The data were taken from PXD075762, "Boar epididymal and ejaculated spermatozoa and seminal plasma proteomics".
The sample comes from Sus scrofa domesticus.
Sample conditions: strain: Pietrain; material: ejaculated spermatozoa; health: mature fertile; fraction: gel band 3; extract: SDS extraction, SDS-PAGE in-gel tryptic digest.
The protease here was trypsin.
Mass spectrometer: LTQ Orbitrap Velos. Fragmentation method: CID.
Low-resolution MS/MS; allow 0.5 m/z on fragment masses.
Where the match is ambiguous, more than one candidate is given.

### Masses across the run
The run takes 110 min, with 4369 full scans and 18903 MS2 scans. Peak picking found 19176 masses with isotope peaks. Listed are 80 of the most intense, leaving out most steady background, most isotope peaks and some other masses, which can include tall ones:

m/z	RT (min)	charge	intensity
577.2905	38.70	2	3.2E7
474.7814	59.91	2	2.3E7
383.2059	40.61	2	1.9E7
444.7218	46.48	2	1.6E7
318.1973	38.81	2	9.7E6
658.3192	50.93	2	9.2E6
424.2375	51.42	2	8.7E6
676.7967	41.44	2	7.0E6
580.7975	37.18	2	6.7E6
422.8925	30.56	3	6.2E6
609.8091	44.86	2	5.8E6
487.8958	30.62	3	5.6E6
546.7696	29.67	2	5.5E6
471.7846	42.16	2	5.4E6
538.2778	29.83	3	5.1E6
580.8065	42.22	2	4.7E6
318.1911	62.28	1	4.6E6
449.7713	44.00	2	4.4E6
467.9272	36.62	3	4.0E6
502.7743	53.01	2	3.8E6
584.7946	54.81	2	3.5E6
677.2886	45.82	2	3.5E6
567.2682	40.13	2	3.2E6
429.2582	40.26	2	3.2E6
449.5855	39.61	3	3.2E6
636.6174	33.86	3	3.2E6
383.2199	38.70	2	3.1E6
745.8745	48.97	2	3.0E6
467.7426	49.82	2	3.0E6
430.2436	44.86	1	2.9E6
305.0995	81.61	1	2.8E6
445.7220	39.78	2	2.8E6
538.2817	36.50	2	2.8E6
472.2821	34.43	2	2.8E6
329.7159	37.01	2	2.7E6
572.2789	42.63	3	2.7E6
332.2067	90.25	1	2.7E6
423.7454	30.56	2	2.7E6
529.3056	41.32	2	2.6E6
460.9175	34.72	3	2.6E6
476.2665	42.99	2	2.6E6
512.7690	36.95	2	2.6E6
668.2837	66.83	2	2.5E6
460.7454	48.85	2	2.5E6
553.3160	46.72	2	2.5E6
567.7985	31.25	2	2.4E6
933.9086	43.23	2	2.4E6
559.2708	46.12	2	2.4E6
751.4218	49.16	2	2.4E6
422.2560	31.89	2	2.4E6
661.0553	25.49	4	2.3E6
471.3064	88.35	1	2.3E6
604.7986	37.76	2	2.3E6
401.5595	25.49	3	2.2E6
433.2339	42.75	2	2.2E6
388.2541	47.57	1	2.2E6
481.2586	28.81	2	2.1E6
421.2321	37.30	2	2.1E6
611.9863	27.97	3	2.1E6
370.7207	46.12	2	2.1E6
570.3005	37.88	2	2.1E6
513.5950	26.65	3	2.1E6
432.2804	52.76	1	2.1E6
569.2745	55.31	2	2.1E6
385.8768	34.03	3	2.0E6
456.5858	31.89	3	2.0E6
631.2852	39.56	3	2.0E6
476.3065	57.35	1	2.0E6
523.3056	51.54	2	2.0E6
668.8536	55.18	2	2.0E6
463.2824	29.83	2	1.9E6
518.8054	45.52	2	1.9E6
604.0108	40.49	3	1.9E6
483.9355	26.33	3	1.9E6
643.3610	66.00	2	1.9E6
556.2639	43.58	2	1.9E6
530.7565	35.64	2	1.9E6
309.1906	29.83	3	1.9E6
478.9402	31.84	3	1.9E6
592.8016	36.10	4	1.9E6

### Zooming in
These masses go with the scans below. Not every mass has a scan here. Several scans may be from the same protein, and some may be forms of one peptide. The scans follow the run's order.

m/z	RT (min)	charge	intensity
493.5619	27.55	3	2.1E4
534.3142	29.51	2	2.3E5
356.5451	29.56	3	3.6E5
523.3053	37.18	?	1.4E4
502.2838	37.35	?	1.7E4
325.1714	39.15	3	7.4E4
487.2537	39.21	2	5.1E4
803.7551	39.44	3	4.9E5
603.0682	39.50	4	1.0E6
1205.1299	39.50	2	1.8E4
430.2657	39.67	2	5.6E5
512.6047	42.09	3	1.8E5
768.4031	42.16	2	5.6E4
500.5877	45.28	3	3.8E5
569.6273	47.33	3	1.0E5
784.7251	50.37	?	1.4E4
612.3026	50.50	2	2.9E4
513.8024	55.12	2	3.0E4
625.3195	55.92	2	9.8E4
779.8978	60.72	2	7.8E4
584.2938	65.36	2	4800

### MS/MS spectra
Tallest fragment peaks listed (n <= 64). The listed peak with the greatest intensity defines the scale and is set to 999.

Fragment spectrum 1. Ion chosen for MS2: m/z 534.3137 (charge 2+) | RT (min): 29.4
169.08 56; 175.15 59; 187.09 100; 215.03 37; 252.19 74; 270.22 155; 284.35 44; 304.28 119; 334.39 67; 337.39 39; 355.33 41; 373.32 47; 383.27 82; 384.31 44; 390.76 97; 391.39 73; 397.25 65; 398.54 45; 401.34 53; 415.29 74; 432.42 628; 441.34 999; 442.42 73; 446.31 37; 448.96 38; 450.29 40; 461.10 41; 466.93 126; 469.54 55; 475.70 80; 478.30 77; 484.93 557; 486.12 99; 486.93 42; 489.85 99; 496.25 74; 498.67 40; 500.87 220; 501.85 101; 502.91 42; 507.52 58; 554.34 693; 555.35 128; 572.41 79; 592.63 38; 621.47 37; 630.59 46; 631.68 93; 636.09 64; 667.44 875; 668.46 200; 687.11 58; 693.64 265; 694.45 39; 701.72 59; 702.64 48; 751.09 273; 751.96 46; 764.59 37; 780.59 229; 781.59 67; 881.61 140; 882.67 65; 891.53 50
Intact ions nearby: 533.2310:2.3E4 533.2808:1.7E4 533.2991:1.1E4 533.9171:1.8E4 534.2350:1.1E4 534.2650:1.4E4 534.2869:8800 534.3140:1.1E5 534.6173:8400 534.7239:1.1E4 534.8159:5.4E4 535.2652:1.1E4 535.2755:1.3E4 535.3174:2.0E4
Interpreted peaks: 169.08 is b2-H2O | 175.15 is y1 | 187.09 is b2 | 270.22 is b3-H2O | 304.28 is y2 | 373.32 is a4 | 383.27 is b4-H2O | 390.76 is y6^2 | 401.34 is b4 | 432.42 is y7-H2O^2 | 441.34 is y3 | 442.42 is y3 iso1 | 484.93 is y8^2 | 554.34 is y4 | 555.35 is y4 iso1 | 667.44 is y5 | 668.46 is y5 iso1 | 764.59 is b7 | 780.59 is y6 | 781.59 is y6 iso1 | 881.61 is y7 | 882.67 is y7 iso1
Proposed sequence: VSTILLHER
Conf.: very strong
From: Y-linked serine-like protease (PRSSLY, A0A481WVD4)

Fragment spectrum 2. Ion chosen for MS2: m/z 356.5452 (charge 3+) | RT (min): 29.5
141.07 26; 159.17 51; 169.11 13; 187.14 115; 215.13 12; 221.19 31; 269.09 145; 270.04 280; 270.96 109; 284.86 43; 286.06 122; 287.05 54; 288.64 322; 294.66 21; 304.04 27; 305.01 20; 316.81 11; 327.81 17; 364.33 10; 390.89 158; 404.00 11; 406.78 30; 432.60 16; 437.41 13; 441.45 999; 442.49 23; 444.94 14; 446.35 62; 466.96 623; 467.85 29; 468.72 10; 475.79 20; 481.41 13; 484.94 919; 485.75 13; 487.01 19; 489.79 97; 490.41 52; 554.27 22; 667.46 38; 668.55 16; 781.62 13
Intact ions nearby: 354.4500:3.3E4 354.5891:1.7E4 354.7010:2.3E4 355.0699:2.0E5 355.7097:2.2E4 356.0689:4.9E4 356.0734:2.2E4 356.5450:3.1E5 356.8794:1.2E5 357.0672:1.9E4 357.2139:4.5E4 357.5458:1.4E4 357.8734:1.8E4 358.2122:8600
Same neutral mass as scan 1, in a different charge state and at about the same time. Shared peaks include scan 1's b2, y2, y4, y5, y6^2 and y8^2.
Interpreted peaks: 159.17 is a2 | 187.14 is b2 | 221.19 is y3^2 | 269.09 is y4-H2O^2 or y4-NH3^2 | 270.04 is b3-H2O | 286.06 is y2-H2O | 294.66 is y7^3 | 304.04 is y2 | 390.89 is y6^2 | 441.45 is y7^2 or y3 | 475.79 is y8-H2O^2 | 484.94 is y8^2 | 554.27 is y4 | 667.46 is y5 | 668.55 is y5 iso1
Proposed sequence: VSTILLHER
Conf.: very strong
From: Y-linked serine-like protease (PRSSLY, A0A481WVD4)

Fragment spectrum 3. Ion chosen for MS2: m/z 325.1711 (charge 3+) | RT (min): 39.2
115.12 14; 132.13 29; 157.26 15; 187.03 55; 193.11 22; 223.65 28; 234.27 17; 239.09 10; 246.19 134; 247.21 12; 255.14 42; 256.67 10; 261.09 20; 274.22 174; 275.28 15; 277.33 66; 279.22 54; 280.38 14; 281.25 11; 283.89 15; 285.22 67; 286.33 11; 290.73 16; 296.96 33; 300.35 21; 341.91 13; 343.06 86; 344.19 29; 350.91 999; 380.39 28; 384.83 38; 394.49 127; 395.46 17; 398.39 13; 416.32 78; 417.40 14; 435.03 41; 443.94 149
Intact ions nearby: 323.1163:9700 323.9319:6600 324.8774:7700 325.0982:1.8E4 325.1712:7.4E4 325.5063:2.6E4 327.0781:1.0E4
Interpreted peaks: 246.19 is a2 | 274.22 is b2 | 277.33 is y4^2 | 350.91 is y5^2 | 416.32 is y3 | 417.40 is y3 iso1 | 443.94 is y6^2
Proposed sequence: SWFHIQR
Conf.: very strong
From: Y-linked serine-like protease (PRSSLY, A0A481WVD4)

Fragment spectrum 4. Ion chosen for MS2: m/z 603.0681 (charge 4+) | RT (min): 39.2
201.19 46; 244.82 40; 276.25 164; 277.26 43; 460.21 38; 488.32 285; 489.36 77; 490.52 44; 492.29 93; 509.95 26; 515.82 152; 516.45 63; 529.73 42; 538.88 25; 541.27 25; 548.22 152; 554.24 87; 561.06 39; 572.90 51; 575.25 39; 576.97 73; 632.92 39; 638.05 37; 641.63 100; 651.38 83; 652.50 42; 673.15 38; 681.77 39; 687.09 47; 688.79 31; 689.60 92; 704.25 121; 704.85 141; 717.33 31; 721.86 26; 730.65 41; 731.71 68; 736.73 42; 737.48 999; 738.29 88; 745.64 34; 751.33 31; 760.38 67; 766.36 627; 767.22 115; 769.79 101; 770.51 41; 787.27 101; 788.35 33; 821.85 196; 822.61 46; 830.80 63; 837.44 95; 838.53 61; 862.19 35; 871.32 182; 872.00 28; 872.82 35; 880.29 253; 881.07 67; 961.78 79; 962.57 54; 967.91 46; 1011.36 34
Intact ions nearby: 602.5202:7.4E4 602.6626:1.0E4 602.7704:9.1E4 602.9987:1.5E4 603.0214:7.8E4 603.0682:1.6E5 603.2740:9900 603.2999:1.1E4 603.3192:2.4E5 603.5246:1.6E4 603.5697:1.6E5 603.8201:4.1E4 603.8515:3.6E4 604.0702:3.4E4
Interpreted peaks: 201.19 is b2 | 276.25 is y2 | 488.32 is y4 | 489.36 is y4 iso1 | 554.24 is b16^3 or b11-H2O^2 | 641.63 is b18^3 | 651.38 is y5 | 652.50 is y5 iso1 | 704.25 is y19^3 | 737.48 is b7 or b14^2 | 766.36 is y21^3 | 787.27 is b15^2 or y14^2 | 837.44 is y7 | 838.53 is y7 iso1 | 880.29 is b17^2
Proposed sequence: ISVSRPPVTSTHNPVSVYPDTR
Conf.: very strong
From: Aquaporin-3 (AQP7, A0A8D0NZ66)

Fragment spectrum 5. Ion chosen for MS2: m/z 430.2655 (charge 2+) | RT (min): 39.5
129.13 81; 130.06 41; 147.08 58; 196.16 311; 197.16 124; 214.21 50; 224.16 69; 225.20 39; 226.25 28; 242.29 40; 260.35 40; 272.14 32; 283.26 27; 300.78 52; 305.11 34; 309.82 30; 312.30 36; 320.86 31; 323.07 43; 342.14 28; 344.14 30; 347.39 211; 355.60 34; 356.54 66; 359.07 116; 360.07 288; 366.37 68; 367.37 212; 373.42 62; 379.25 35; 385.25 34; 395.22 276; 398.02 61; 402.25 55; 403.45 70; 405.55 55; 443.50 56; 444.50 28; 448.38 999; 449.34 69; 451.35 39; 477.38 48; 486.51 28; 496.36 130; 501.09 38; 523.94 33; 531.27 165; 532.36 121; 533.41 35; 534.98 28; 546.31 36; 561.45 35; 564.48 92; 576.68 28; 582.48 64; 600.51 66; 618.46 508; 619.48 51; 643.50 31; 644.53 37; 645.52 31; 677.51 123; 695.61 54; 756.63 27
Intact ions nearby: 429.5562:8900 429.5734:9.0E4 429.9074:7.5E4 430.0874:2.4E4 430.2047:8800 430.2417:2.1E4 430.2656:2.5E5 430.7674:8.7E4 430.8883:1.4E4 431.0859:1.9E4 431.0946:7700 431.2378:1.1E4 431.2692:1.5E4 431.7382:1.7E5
Interpreted peaks: 129.13 is y1-H2O | 147.08 is y1 | 214.21 is a2 | 224.16 is b2-H2O | 260.35 is y2 | 347.39 is y3 | 395.22 is b4-NH3 | 448.38 is y4 | 449.34 is y4 iso1 | 496.36 is b5-NH3 | 561.45 is y5 | 582.48 is b6-H2O | 618.46 is y6 | 619.48 is y6 iso1
Proposed sequence: QIGLTSLK
Conf.: very strong
From: Y-linked serine-like protease (PRSSLY, A0A481WVD4)

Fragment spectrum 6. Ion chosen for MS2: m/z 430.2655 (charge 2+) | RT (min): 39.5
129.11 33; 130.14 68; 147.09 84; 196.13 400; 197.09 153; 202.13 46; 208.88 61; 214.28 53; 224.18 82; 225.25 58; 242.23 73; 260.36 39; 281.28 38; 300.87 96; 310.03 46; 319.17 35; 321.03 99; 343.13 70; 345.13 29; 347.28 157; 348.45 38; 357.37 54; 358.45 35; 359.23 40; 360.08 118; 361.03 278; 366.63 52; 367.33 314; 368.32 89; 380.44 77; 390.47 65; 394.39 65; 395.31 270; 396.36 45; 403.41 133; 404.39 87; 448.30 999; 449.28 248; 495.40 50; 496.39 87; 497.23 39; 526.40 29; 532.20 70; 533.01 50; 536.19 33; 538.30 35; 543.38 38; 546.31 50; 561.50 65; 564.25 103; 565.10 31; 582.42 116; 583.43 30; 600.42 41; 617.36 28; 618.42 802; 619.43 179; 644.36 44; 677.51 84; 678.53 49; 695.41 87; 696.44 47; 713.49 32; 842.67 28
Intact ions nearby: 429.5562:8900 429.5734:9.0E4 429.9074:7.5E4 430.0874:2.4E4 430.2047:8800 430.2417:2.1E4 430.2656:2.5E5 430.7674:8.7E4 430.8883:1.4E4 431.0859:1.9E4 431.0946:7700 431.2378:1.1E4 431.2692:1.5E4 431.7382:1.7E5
Same precursor as scan 5 and at about the same time. Shared peaks include that scan's y1, y2, y3, y4 and y6.
Interpreted peaks: 129.11 is y1-H2O | 130.14 is y1-NH3 | 147.09 is y1 | 214.28 is a2 | 224.18 is b2-H2O | 260.36 is y2 | 347.28 is y3 | 395.31 is b4-NH3 | 396.36 is b4-NH3 iso1 | 448.30 is y4 | 449.28 is y4 iso1 | 495.40 is b5-H2O | 496.39 is b5-NH3 | 497.23 is b5-NH3 iso1 | 543.38 is y5-H2O | 582.42 is b6-H2O | 618.42 is y6 | 619.43 is y6 iso1 | 695.41 is b7-H2O
Proposed sequence: QIGLTSLK
Conf.: very strong
From: Y-linked serine-like protease (PRSSLY, A0A481WVD4)

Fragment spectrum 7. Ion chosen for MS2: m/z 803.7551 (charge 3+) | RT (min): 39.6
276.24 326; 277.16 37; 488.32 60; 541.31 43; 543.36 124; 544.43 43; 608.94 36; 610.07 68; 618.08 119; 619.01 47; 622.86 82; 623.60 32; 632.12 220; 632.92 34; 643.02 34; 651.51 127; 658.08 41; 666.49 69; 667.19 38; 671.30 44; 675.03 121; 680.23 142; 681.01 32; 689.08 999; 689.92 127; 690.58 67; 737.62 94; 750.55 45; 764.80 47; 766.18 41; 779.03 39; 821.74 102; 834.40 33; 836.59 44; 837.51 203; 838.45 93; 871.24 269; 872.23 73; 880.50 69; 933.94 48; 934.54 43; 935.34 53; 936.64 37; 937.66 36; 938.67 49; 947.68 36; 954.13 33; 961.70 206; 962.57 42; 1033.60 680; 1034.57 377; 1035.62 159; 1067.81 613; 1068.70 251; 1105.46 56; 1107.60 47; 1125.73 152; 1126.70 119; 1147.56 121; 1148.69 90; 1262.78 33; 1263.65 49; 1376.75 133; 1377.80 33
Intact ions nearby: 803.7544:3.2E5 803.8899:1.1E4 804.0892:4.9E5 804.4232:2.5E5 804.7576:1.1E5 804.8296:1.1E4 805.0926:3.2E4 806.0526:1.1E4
Same neutral mass as scan 4, at another charge and at about the same time. The peaks in common include that scan's y2, y4, y5 and y7.
Interpreted peaks: 276.24 is y2 | 488.32 is y4 | 543.36 is b5 | 544.43 is b5 iso1 | 622.86 is b12-H2O^2 | 632.12 is b12^2 | 643.02 is y11^2 | 651.51 is y5 | 680.23 is b13-H2O^2 or b13-NH3^2 | 689.08 is b13^2 | 737.62 is b14^2 or b7 | 750.55 is y6 | 821.74 is b16-H2O^2 | 836.59 is b8 | 837.51 is y7 | 838.45 is y7 iso1 | 871.24 is b17-H2O^2 | 933.94 is y17^2 | 936.64 is y8 | 937.66 is b9 | 961.70 is b18^2 | 1033.60 is y9 | 1034.57 is y9 iso1 | 1067.81 is b20^2 | 1125.73 is b11 | 1126.70 is b11 iso1 | 1147.56 is y10 | 1262.78 is b12 | 1376.75 is b13 | 1377.80 is b13 iso1
Proposed sequence: ISVSRPPVTSTHNPVSVYPDTR
Conf.: very strong
From: Aquaporin-3 (AQP7, A0A8D0NZ66)

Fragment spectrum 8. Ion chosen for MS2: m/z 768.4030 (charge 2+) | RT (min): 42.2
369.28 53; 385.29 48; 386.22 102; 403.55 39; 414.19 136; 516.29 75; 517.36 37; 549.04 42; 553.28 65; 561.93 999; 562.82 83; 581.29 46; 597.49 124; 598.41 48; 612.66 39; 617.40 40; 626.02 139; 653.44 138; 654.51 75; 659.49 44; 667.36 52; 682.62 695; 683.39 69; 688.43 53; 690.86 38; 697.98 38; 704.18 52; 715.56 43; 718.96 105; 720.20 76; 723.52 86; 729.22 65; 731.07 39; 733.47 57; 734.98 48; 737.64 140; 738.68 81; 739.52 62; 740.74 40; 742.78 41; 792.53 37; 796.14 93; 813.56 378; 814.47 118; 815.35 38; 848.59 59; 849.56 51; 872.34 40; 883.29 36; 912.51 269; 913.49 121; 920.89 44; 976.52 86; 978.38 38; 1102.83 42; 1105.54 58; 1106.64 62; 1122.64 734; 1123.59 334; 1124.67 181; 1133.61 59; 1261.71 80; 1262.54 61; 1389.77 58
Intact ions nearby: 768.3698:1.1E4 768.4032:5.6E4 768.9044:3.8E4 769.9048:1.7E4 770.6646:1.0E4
Interpreted peaks: 385.29 is y3-H2O | 386.22 is a5 or y3-NH3 | 414.19 is b5 | 516.29 is y4 | 561.93 is y9^2 | 597.49 is y10^2 | 626.02 is y11^2 | 653.44 is y5 | 654.51 is y5 iso1 | 682.62 is y12^2 | 723.52 is b8 | 813.56 is y6 | 814.47 is y6 iso1 | 912.51 is y7 | 913.49 is y7 iso1 | 1122.64 is y9 | 1123.59 is y9 iso1 | 1133.61 is b11 | 1261.71 is b12 | 1262.54 is b12 iso1 | 1389.77 is b13
Proposed sequence: GDLGAPLVC(cam)HLQQK
Conf.: very strong
From: Y-linked serine-like protease (PRSSLY, A0A481WVD4)

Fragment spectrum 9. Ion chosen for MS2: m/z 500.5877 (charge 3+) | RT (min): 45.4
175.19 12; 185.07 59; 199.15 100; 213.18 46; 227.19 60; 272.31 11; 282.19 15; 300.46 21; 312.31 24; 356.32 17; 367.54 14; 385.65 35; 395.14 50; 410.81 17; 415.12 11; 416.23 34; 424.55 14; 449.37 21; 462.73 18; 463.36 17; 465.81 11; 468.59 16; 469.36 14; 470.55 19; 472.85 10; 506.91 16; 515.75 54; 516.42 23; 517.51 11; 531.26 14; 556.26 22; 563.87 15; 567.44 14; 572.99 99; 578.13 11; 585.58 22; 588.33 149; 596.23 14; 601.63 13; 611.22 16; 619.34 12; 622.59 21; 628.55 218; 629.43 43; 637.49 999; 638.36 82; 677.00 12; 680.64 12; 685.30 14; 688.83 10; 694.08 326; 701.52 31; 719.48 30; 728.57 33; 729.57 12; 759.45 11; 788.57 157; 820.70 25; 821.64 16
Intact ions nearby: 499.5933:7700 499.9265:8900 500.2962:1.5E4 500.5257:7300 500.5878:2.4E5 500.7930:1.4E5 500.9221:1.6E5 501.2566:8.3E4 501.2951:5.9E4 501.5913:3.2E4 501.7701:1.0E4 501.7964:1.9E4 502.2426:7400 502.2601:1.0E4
Interpreted peaks: 199.15 is a2 | 227.19 is b2 | 312.31 is y2 | 515.75 is y8^2 | 556.26 is y4 | 572.99 is y9^2 | 628.55 is y10-H2O^2 | 637.49 is y10^2 | 694.08 is y11^2 | 701.52 is y5-H2O | 719.48 is y5
Proposed sequence: ILENPLTYEDHR
Conf.: very strong
From: Aquaporin-3 (AQP7, A0A8D0NZ66)

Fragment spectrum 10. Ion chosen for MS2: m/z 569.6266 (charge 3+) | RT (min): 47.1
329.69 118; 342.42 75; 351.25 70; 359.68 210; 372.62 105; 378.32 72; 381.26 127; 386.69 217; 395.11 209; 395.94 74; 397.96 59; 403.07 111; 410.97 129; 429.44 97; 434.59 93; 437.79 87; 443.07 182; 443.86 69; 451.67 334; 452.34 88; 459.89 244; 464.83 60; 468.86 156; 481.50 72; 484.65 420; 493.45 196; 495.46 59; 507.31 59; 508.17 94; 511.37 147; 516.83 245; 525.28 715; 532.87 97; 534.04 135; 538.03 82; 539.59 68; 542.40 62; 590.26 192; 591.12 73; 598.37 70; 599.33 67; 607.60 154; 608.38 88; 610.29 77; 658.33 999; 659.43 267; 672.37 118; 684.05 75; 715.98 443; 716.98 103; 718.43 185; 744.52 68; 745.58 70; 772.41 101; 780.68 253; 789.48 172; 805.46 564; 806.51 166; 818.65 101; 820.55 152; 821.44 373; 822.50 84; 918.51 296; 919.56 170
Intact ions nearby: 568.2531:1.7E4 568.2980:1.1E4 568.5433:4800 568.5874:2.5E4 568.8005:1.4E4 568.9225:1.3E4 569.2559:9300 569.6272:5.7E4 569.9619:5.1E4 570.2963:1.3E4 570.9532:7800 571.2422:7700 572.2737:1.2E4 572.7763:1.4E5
Interpreted peaks: 329.69 is y5^2 | 359.68 is b7^2 | 451.67 is b9^2 | 459.89 is y7^2 | 495.46 is y8^2 | 525.28 is b10^2 | 590.26 is b6 | 591.12 is b6 iso1 | 658.33 is y5 | 659.43 is y5 iso1 | 718.43 is b7 | 789.48 is b8 | 805.46 is y6 | 806.51 is y6 iso1 | 818.65 is y14^2 | 918.51 is y7 | 919.56 is y7 iso1
Proposed sequence: AGHPLNQALM(ox)PWVEK
Conf.: very strong
From: Y-linked serine-like protease (PRSSLY, A0A481WVD4)

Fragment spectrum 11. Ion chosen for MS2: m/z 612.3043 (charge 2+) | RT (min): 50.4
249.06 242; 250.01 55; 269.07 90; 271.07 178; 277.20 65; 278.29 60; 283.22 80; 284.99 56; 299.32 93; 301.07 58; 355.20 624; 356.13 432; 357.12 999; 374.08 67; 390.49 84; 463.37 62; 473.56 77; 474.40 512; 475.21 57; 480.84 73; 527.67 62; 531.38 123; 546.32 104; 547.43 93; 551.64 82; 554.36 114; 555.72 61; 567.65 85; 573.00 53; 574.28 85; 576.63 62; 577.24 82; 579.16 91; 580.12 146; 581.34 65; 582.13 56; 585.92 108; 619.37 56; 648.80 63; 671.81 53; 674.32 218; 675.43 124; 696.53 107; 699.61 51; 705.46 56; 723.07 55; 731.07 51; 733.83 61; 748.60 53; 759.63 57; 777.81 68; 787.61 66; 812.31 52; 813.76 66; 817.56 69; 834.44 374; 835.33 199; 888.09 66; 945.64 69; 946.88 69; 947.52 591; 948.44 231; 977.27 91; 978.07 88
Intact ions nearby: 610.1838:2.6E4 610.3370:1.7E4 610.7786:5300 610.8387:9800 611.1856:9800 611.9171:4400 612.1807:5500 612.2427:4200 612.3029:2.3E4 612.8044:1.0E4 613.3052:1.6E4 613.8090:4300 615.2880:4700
Interpreted peaks: 249.06 is a2 | 277.20 is b2 | 474.40 is y7^2 | 546.32 is y4 | 674.32 is y5 | 675.43 is y5 iso1 | 834.44 is y6 | 835.33 is y6 iso1 | 947.52 is y7 | 948.44 is y7 iso1
Proposed sequence: YILC(cam)QNWAR
Conf.: moderate
From: Anoctamin (ANO5, A0A480RNK2), if the peptide is right

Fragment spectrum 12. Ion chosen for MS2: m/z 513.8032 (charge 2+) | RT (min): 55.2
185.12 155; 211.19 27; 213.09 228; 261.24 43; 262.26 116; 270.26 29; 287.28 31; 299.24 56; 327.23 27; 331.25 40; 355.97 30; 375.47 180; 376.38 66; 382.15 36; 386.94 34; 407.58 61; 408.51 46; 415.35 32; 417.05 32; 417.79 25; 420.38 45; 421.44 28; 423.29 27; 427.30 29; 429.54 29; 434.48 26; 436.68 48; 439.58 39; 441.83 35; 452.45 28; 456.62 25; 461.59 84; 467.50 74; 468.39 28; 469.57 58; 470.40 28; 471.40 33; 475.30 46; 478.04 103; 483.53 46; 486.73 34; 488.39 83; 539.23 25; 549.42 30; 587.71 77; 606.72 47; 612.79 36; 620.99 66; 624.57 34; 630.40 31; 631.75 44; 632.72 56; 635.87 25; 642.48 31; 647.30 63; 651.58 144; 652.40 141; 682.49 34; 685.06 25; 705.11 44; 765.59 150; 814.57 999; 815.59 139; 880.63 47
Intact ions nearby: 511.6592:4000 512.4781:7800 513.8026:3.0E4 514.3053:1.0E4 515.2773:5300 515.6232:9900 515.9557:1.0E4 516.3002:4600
Interpreted peaks: 213.09 is b2 | 262.26 is y2 | 375.47 is y3 | 376.38 is b3 | 471.40 is y4-NH3 | 488.39 is y4 | 651.58 is y5 | 765.59 is b6 | 814.57 is y6 | 815.59 is y6 iso1
Proposed sequence: IVYYILSR
Conf.: very strong
From: Anoctamin (ANO5, A0A480RNK2)

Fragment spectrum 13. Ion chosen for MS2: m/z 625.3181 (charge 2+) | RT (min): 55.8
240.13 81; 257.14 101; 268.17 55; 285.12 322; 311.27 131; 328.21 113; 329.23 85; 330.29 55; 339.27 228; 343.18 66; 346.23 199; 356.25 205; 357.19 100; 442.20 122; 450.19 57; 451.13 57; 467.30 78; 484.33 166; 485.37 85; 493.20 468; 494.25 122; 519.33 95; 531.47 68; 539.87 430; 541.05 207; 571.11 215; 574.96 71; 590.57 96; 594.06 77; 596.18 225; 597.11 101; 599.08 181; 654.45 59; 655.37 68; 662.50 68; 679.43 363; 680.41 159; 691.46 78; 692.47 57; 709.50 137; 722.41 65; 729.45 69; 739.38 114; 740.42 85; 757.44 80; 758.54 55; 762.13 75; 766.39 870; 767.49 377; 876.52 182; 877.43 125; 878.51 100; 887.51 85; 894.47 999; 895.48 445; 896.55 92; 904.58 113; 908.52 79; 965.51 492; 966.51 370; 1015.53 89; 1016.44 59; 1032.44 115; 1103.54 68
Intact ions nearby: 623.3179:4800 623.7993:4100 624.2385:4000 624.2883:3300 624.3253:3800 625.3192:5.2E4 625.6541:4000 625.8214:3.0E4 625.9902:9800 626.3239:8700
Interpreted peaks: 257.14 is a3 | 268.17 is b3-NH3 | 285.12 is b3 | 328.21 is a4 or y3-H2O | 339.27 is b4-NH3 | 346.23 is y3 | 356.25 is b4 | 467.30 is b5-NH3 | 484.33 is b5 | 493.20 is y4 | 494.25 is y4 iso1 | 539.87 is y9^2 | 679.43 is y5 | 680.41 is y5 iso1 | 729.45 is a7 | 739.38 is b7-H2O | 757.44 is b7 | 766.39 is y6 | 767.49 is y6 iso1 | 876.52 is y7-H2O or a8 | 887.51 is b8-NH3 | 894.47 is y7 | 895.48 is y7 iso1 | 904.58 is b8 | 965.51 is y8 | 966.51 is y8 iso1 | 1015.53 is b9-NH3 | 1016.44 is b9-NH3 iso1 | 1032.44 is b9 | 1103.54 is b10
Proposed sequence: GNLAQSWFQAK
Conf.: very strong
From: Y-linked serine-like protease (PRSSLY, A0A481WVD4)

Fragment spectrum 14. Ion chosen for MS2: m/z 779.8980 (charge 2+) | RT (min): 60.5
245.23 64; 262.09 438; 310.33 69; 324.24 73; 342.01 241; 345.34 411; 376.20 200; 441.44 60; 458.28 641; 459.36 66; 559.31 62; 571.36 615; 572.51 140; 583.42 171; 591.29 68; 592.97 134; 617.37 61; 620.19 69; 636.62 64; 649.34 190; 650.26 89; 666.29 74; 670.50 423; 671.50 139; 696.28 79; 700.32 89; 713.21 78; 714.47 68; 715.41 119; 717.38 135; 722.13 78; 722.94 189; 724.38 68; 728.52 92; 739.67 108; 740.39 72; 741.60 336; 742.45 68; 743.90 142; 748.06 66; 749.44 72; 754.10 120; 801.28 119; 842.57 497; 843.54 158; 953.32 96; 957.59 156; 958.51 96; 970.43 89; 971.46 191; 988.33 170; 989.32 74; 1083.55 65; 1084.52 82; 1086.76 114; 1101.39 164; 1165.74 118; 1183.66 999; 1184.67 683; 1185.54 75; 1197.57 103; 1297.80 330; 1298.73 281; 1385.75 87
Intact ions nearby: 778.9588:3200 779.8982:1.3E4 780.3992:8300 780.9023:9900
Interpreted peaks: 245.23 is b2-NH3 | 262.09 is b2 | 345.34 is y3 | 376.20 is b3 | 441.44 is y4-NH3 | 458.28 is y4 | 459.36 is y4 iso1 | 571.36 is y5 | 572.51 is y5 iso1 | 583.42 is y11-H2O^2 | 649.34 is y12^2 | 670.50 is y6 | 671.50 is y6 iso1 | 700.32 is b6-NH3 | 717.38 is b6 | 722.94 is y13^2 | 724.38 is y7-NH3 | 741.60 is y7 | 742.45 is y7 iso1 | 801.28 is b7-NH3 | 842.57 is y8 | 843.54 is y8 iso1 | 957.59 is y9 | 958.51 is y9 iso1 | 970.43 is b9-H2O | 971.46 is b9-NH3 | 988.33 is b9 | 989.32 is b9 iso1 | 1083.55 is b10-H2O | 1084.52 is b10-NH3 | 1086.76 is y10 | 1101.39 is b10 | 1165.74 is y11-H2O | 1183.66 is y11 | 1184.67 is y11 iso1 | 1197.57 is b11-NH3 | 1297.80 is y12 | 1298.73 is y12 iso1
Proposed sequence: NM(ox)NPEDTAVILGLR
Conf.: very strong
From: Y-linked serine-like protease (PRSSLY, A0A481WVD4)

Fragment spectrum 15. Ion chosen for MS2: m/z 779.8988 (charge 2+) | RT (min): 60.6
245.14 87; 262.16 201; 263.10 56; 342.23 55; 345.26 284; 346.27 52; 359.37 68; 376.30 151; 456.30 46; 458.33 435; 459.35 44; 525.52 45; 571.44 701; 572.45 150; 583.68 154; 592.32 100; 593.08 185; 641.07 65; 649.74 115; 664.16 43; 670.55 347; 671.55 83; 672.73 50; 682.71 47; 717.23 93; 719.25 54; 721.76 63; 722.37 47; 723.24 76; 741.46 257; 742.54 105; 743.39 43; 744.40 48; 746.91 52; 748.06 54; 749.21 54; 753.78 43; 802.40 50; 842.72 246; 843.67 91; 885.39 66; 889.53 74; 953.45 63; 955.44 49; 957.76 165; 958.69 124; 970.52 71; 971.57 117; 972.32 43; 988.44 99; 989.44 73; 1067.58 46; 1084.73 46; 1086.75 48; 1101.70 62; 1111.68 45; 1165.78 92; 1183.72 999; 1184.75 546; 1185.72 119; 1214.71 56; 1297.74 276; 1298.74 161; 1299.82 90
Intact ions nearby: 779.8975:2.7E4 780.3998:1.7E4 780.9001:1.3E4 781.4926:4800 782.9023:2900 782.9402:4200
The same precursor as scan 14 and at about the same time. Shared peaks include scan 14's y6, y7, y8, y9, y10, y11, y12 and y12^2.
Interpreted peaks: 245.14 is b2-NH3 | 262.16 is b2 | 345.26 is y3 | 376.30 is b3 | 456.30 is b4-NH3 | 458.33 is y4 | 459.35 is y4 iso1 | 571.44 is y5 | 572.45 is y5 iso1 | 592.32 is y11^2 | 649.74 is y12^2 | 670.55 is y6 | 671.55 is y6 iso1 | 717.23 is b6 | 741.46 is y7 | 742.54 is y7 iso1 | 842.72 is y8 | 843.67 is y8 iso1 | 889.53 is b8 | 957.76 is y9 | 958.69 is y9 iso1 | 970.52 is b9-H2O | 988.44 is b9 | 989.44 is b9 iso1 | 1086.75 is y10 | 1165.78 is y11-H2O | 1183.72 is y11 | 1184.75 is y11 iso1 | 1214.71 is b11 | 1297.74 is y12 | 1298.74 is y12 iso1
Proposed sequence: NM(ox)NPEDTAVILGLR
Conf.: very strong
From: Y-linked serine-like protease (PRSSLY, A0A481WVD4)

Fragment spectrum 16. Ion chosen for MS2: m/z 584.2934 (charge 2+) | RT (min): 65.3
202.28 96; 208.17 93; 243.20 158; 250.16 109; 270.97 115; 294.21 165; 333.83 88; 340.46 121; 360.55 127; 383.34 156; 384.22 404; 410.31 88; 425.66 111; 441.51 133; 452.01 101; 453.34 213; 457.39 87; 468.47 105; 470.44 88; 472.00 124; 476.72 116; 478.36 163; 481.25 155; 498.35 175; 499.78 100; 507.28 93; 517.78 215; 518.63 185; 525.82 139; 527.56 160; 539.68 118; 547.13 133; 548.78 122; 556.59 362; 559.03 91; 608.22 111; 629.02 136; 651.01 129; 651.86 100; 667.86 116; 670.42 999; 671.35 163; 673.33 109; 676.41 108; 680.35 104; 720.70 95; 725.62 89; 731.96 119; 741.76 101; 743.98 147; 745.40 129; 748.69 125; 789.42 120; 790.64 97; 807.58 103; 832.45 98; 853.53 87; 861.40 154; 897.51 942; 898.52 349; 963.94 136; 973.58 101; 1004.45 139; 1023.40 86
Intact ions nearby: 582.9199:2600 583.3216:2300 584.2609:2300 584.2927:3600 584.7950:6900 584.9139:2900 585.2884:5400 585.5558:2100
Interpreted peaks: 243.20 is a4 | 294.21 is y2 | 498.35 is b6 | 527.56 is y9^2 | 670.42 is y5 | 671.35 is y5 iso1 | 897.51 is y7 | 898.52 is y7 iso1
Proposed sequence: GGGVNINDFFK
Conf.: very strong
From: Ankyrin repeat and EF-hand domain containing 1 (A0A8D0TF36)

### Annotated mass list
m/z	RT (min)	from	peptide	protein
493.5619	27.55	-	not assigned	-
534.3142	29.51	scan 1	VSTILLHER	PRSSLY
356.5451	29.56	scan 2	VSTILLHER	PRSSLY
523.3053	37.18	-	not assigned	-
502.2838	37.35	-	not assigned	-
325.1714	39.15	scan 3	SWFHIQR	PRSSLY
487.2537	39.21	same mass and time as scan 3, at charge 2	SWFHIQR	PRSSLY
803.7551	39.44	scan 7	ISVSRPPVTSTHNPVSVYPDTR	AQP7
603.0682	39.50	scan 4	ISVSRPPVTSTHNPVSVYPDTR	AQP7
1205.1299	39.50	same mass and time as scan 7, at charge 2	ISVSRPPVTSTHNPVSVYPDTR	AQP7
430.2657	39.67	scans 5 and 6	QIGLTSLK	PRSSLY
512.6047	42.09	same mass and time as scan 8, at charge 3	GDLGAPLVC(cam)HLQQK	PRSSLY
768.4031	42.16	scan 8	GDLGAPLVC(cam)HLQQK	PRSSLY
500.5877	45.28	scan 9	ILENPLTYEDHR	AQP7
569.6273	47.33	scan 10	AGHPLNQALM(ox)PWVEK	PRSSLY
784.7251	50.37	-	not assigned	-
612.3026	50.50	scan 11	YILC(cam)QNWAR (uncertain)	ANO5, if the peptide is right
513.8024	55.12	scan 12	IVYYILSR	ANO5
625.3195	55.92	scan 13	GNLAQSWFQAK	PRSSLY
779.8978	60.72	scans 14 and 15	NM(ox)NPEDTAVILGLR	PRSSLY
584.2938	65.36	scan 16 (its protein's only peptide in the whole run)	GGGVNINDFFK	Ankyrin repeat and EF-hand domain containing 1 (A0A8D0TF36) (rests on one peptide)

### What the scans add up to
- Scans 1, 2, 3, 5, 6, 8, 10, 13, 14 and 15: 7 peptides of Y-linked serine-like protease (PRSSLY, A0A481WVD4). These scans cover residues 548-558, 790-796, 1326-1339, 1470-1483, 1494-1502, 1620-1627 and 1647-1661 of its 1686 residues.
- Scans 4, 7 and 9: 2 peptides of Aquaporin-3 (AQP7, A0A8D0NZ66). These scans cover residues 299-332 of its 339 residues.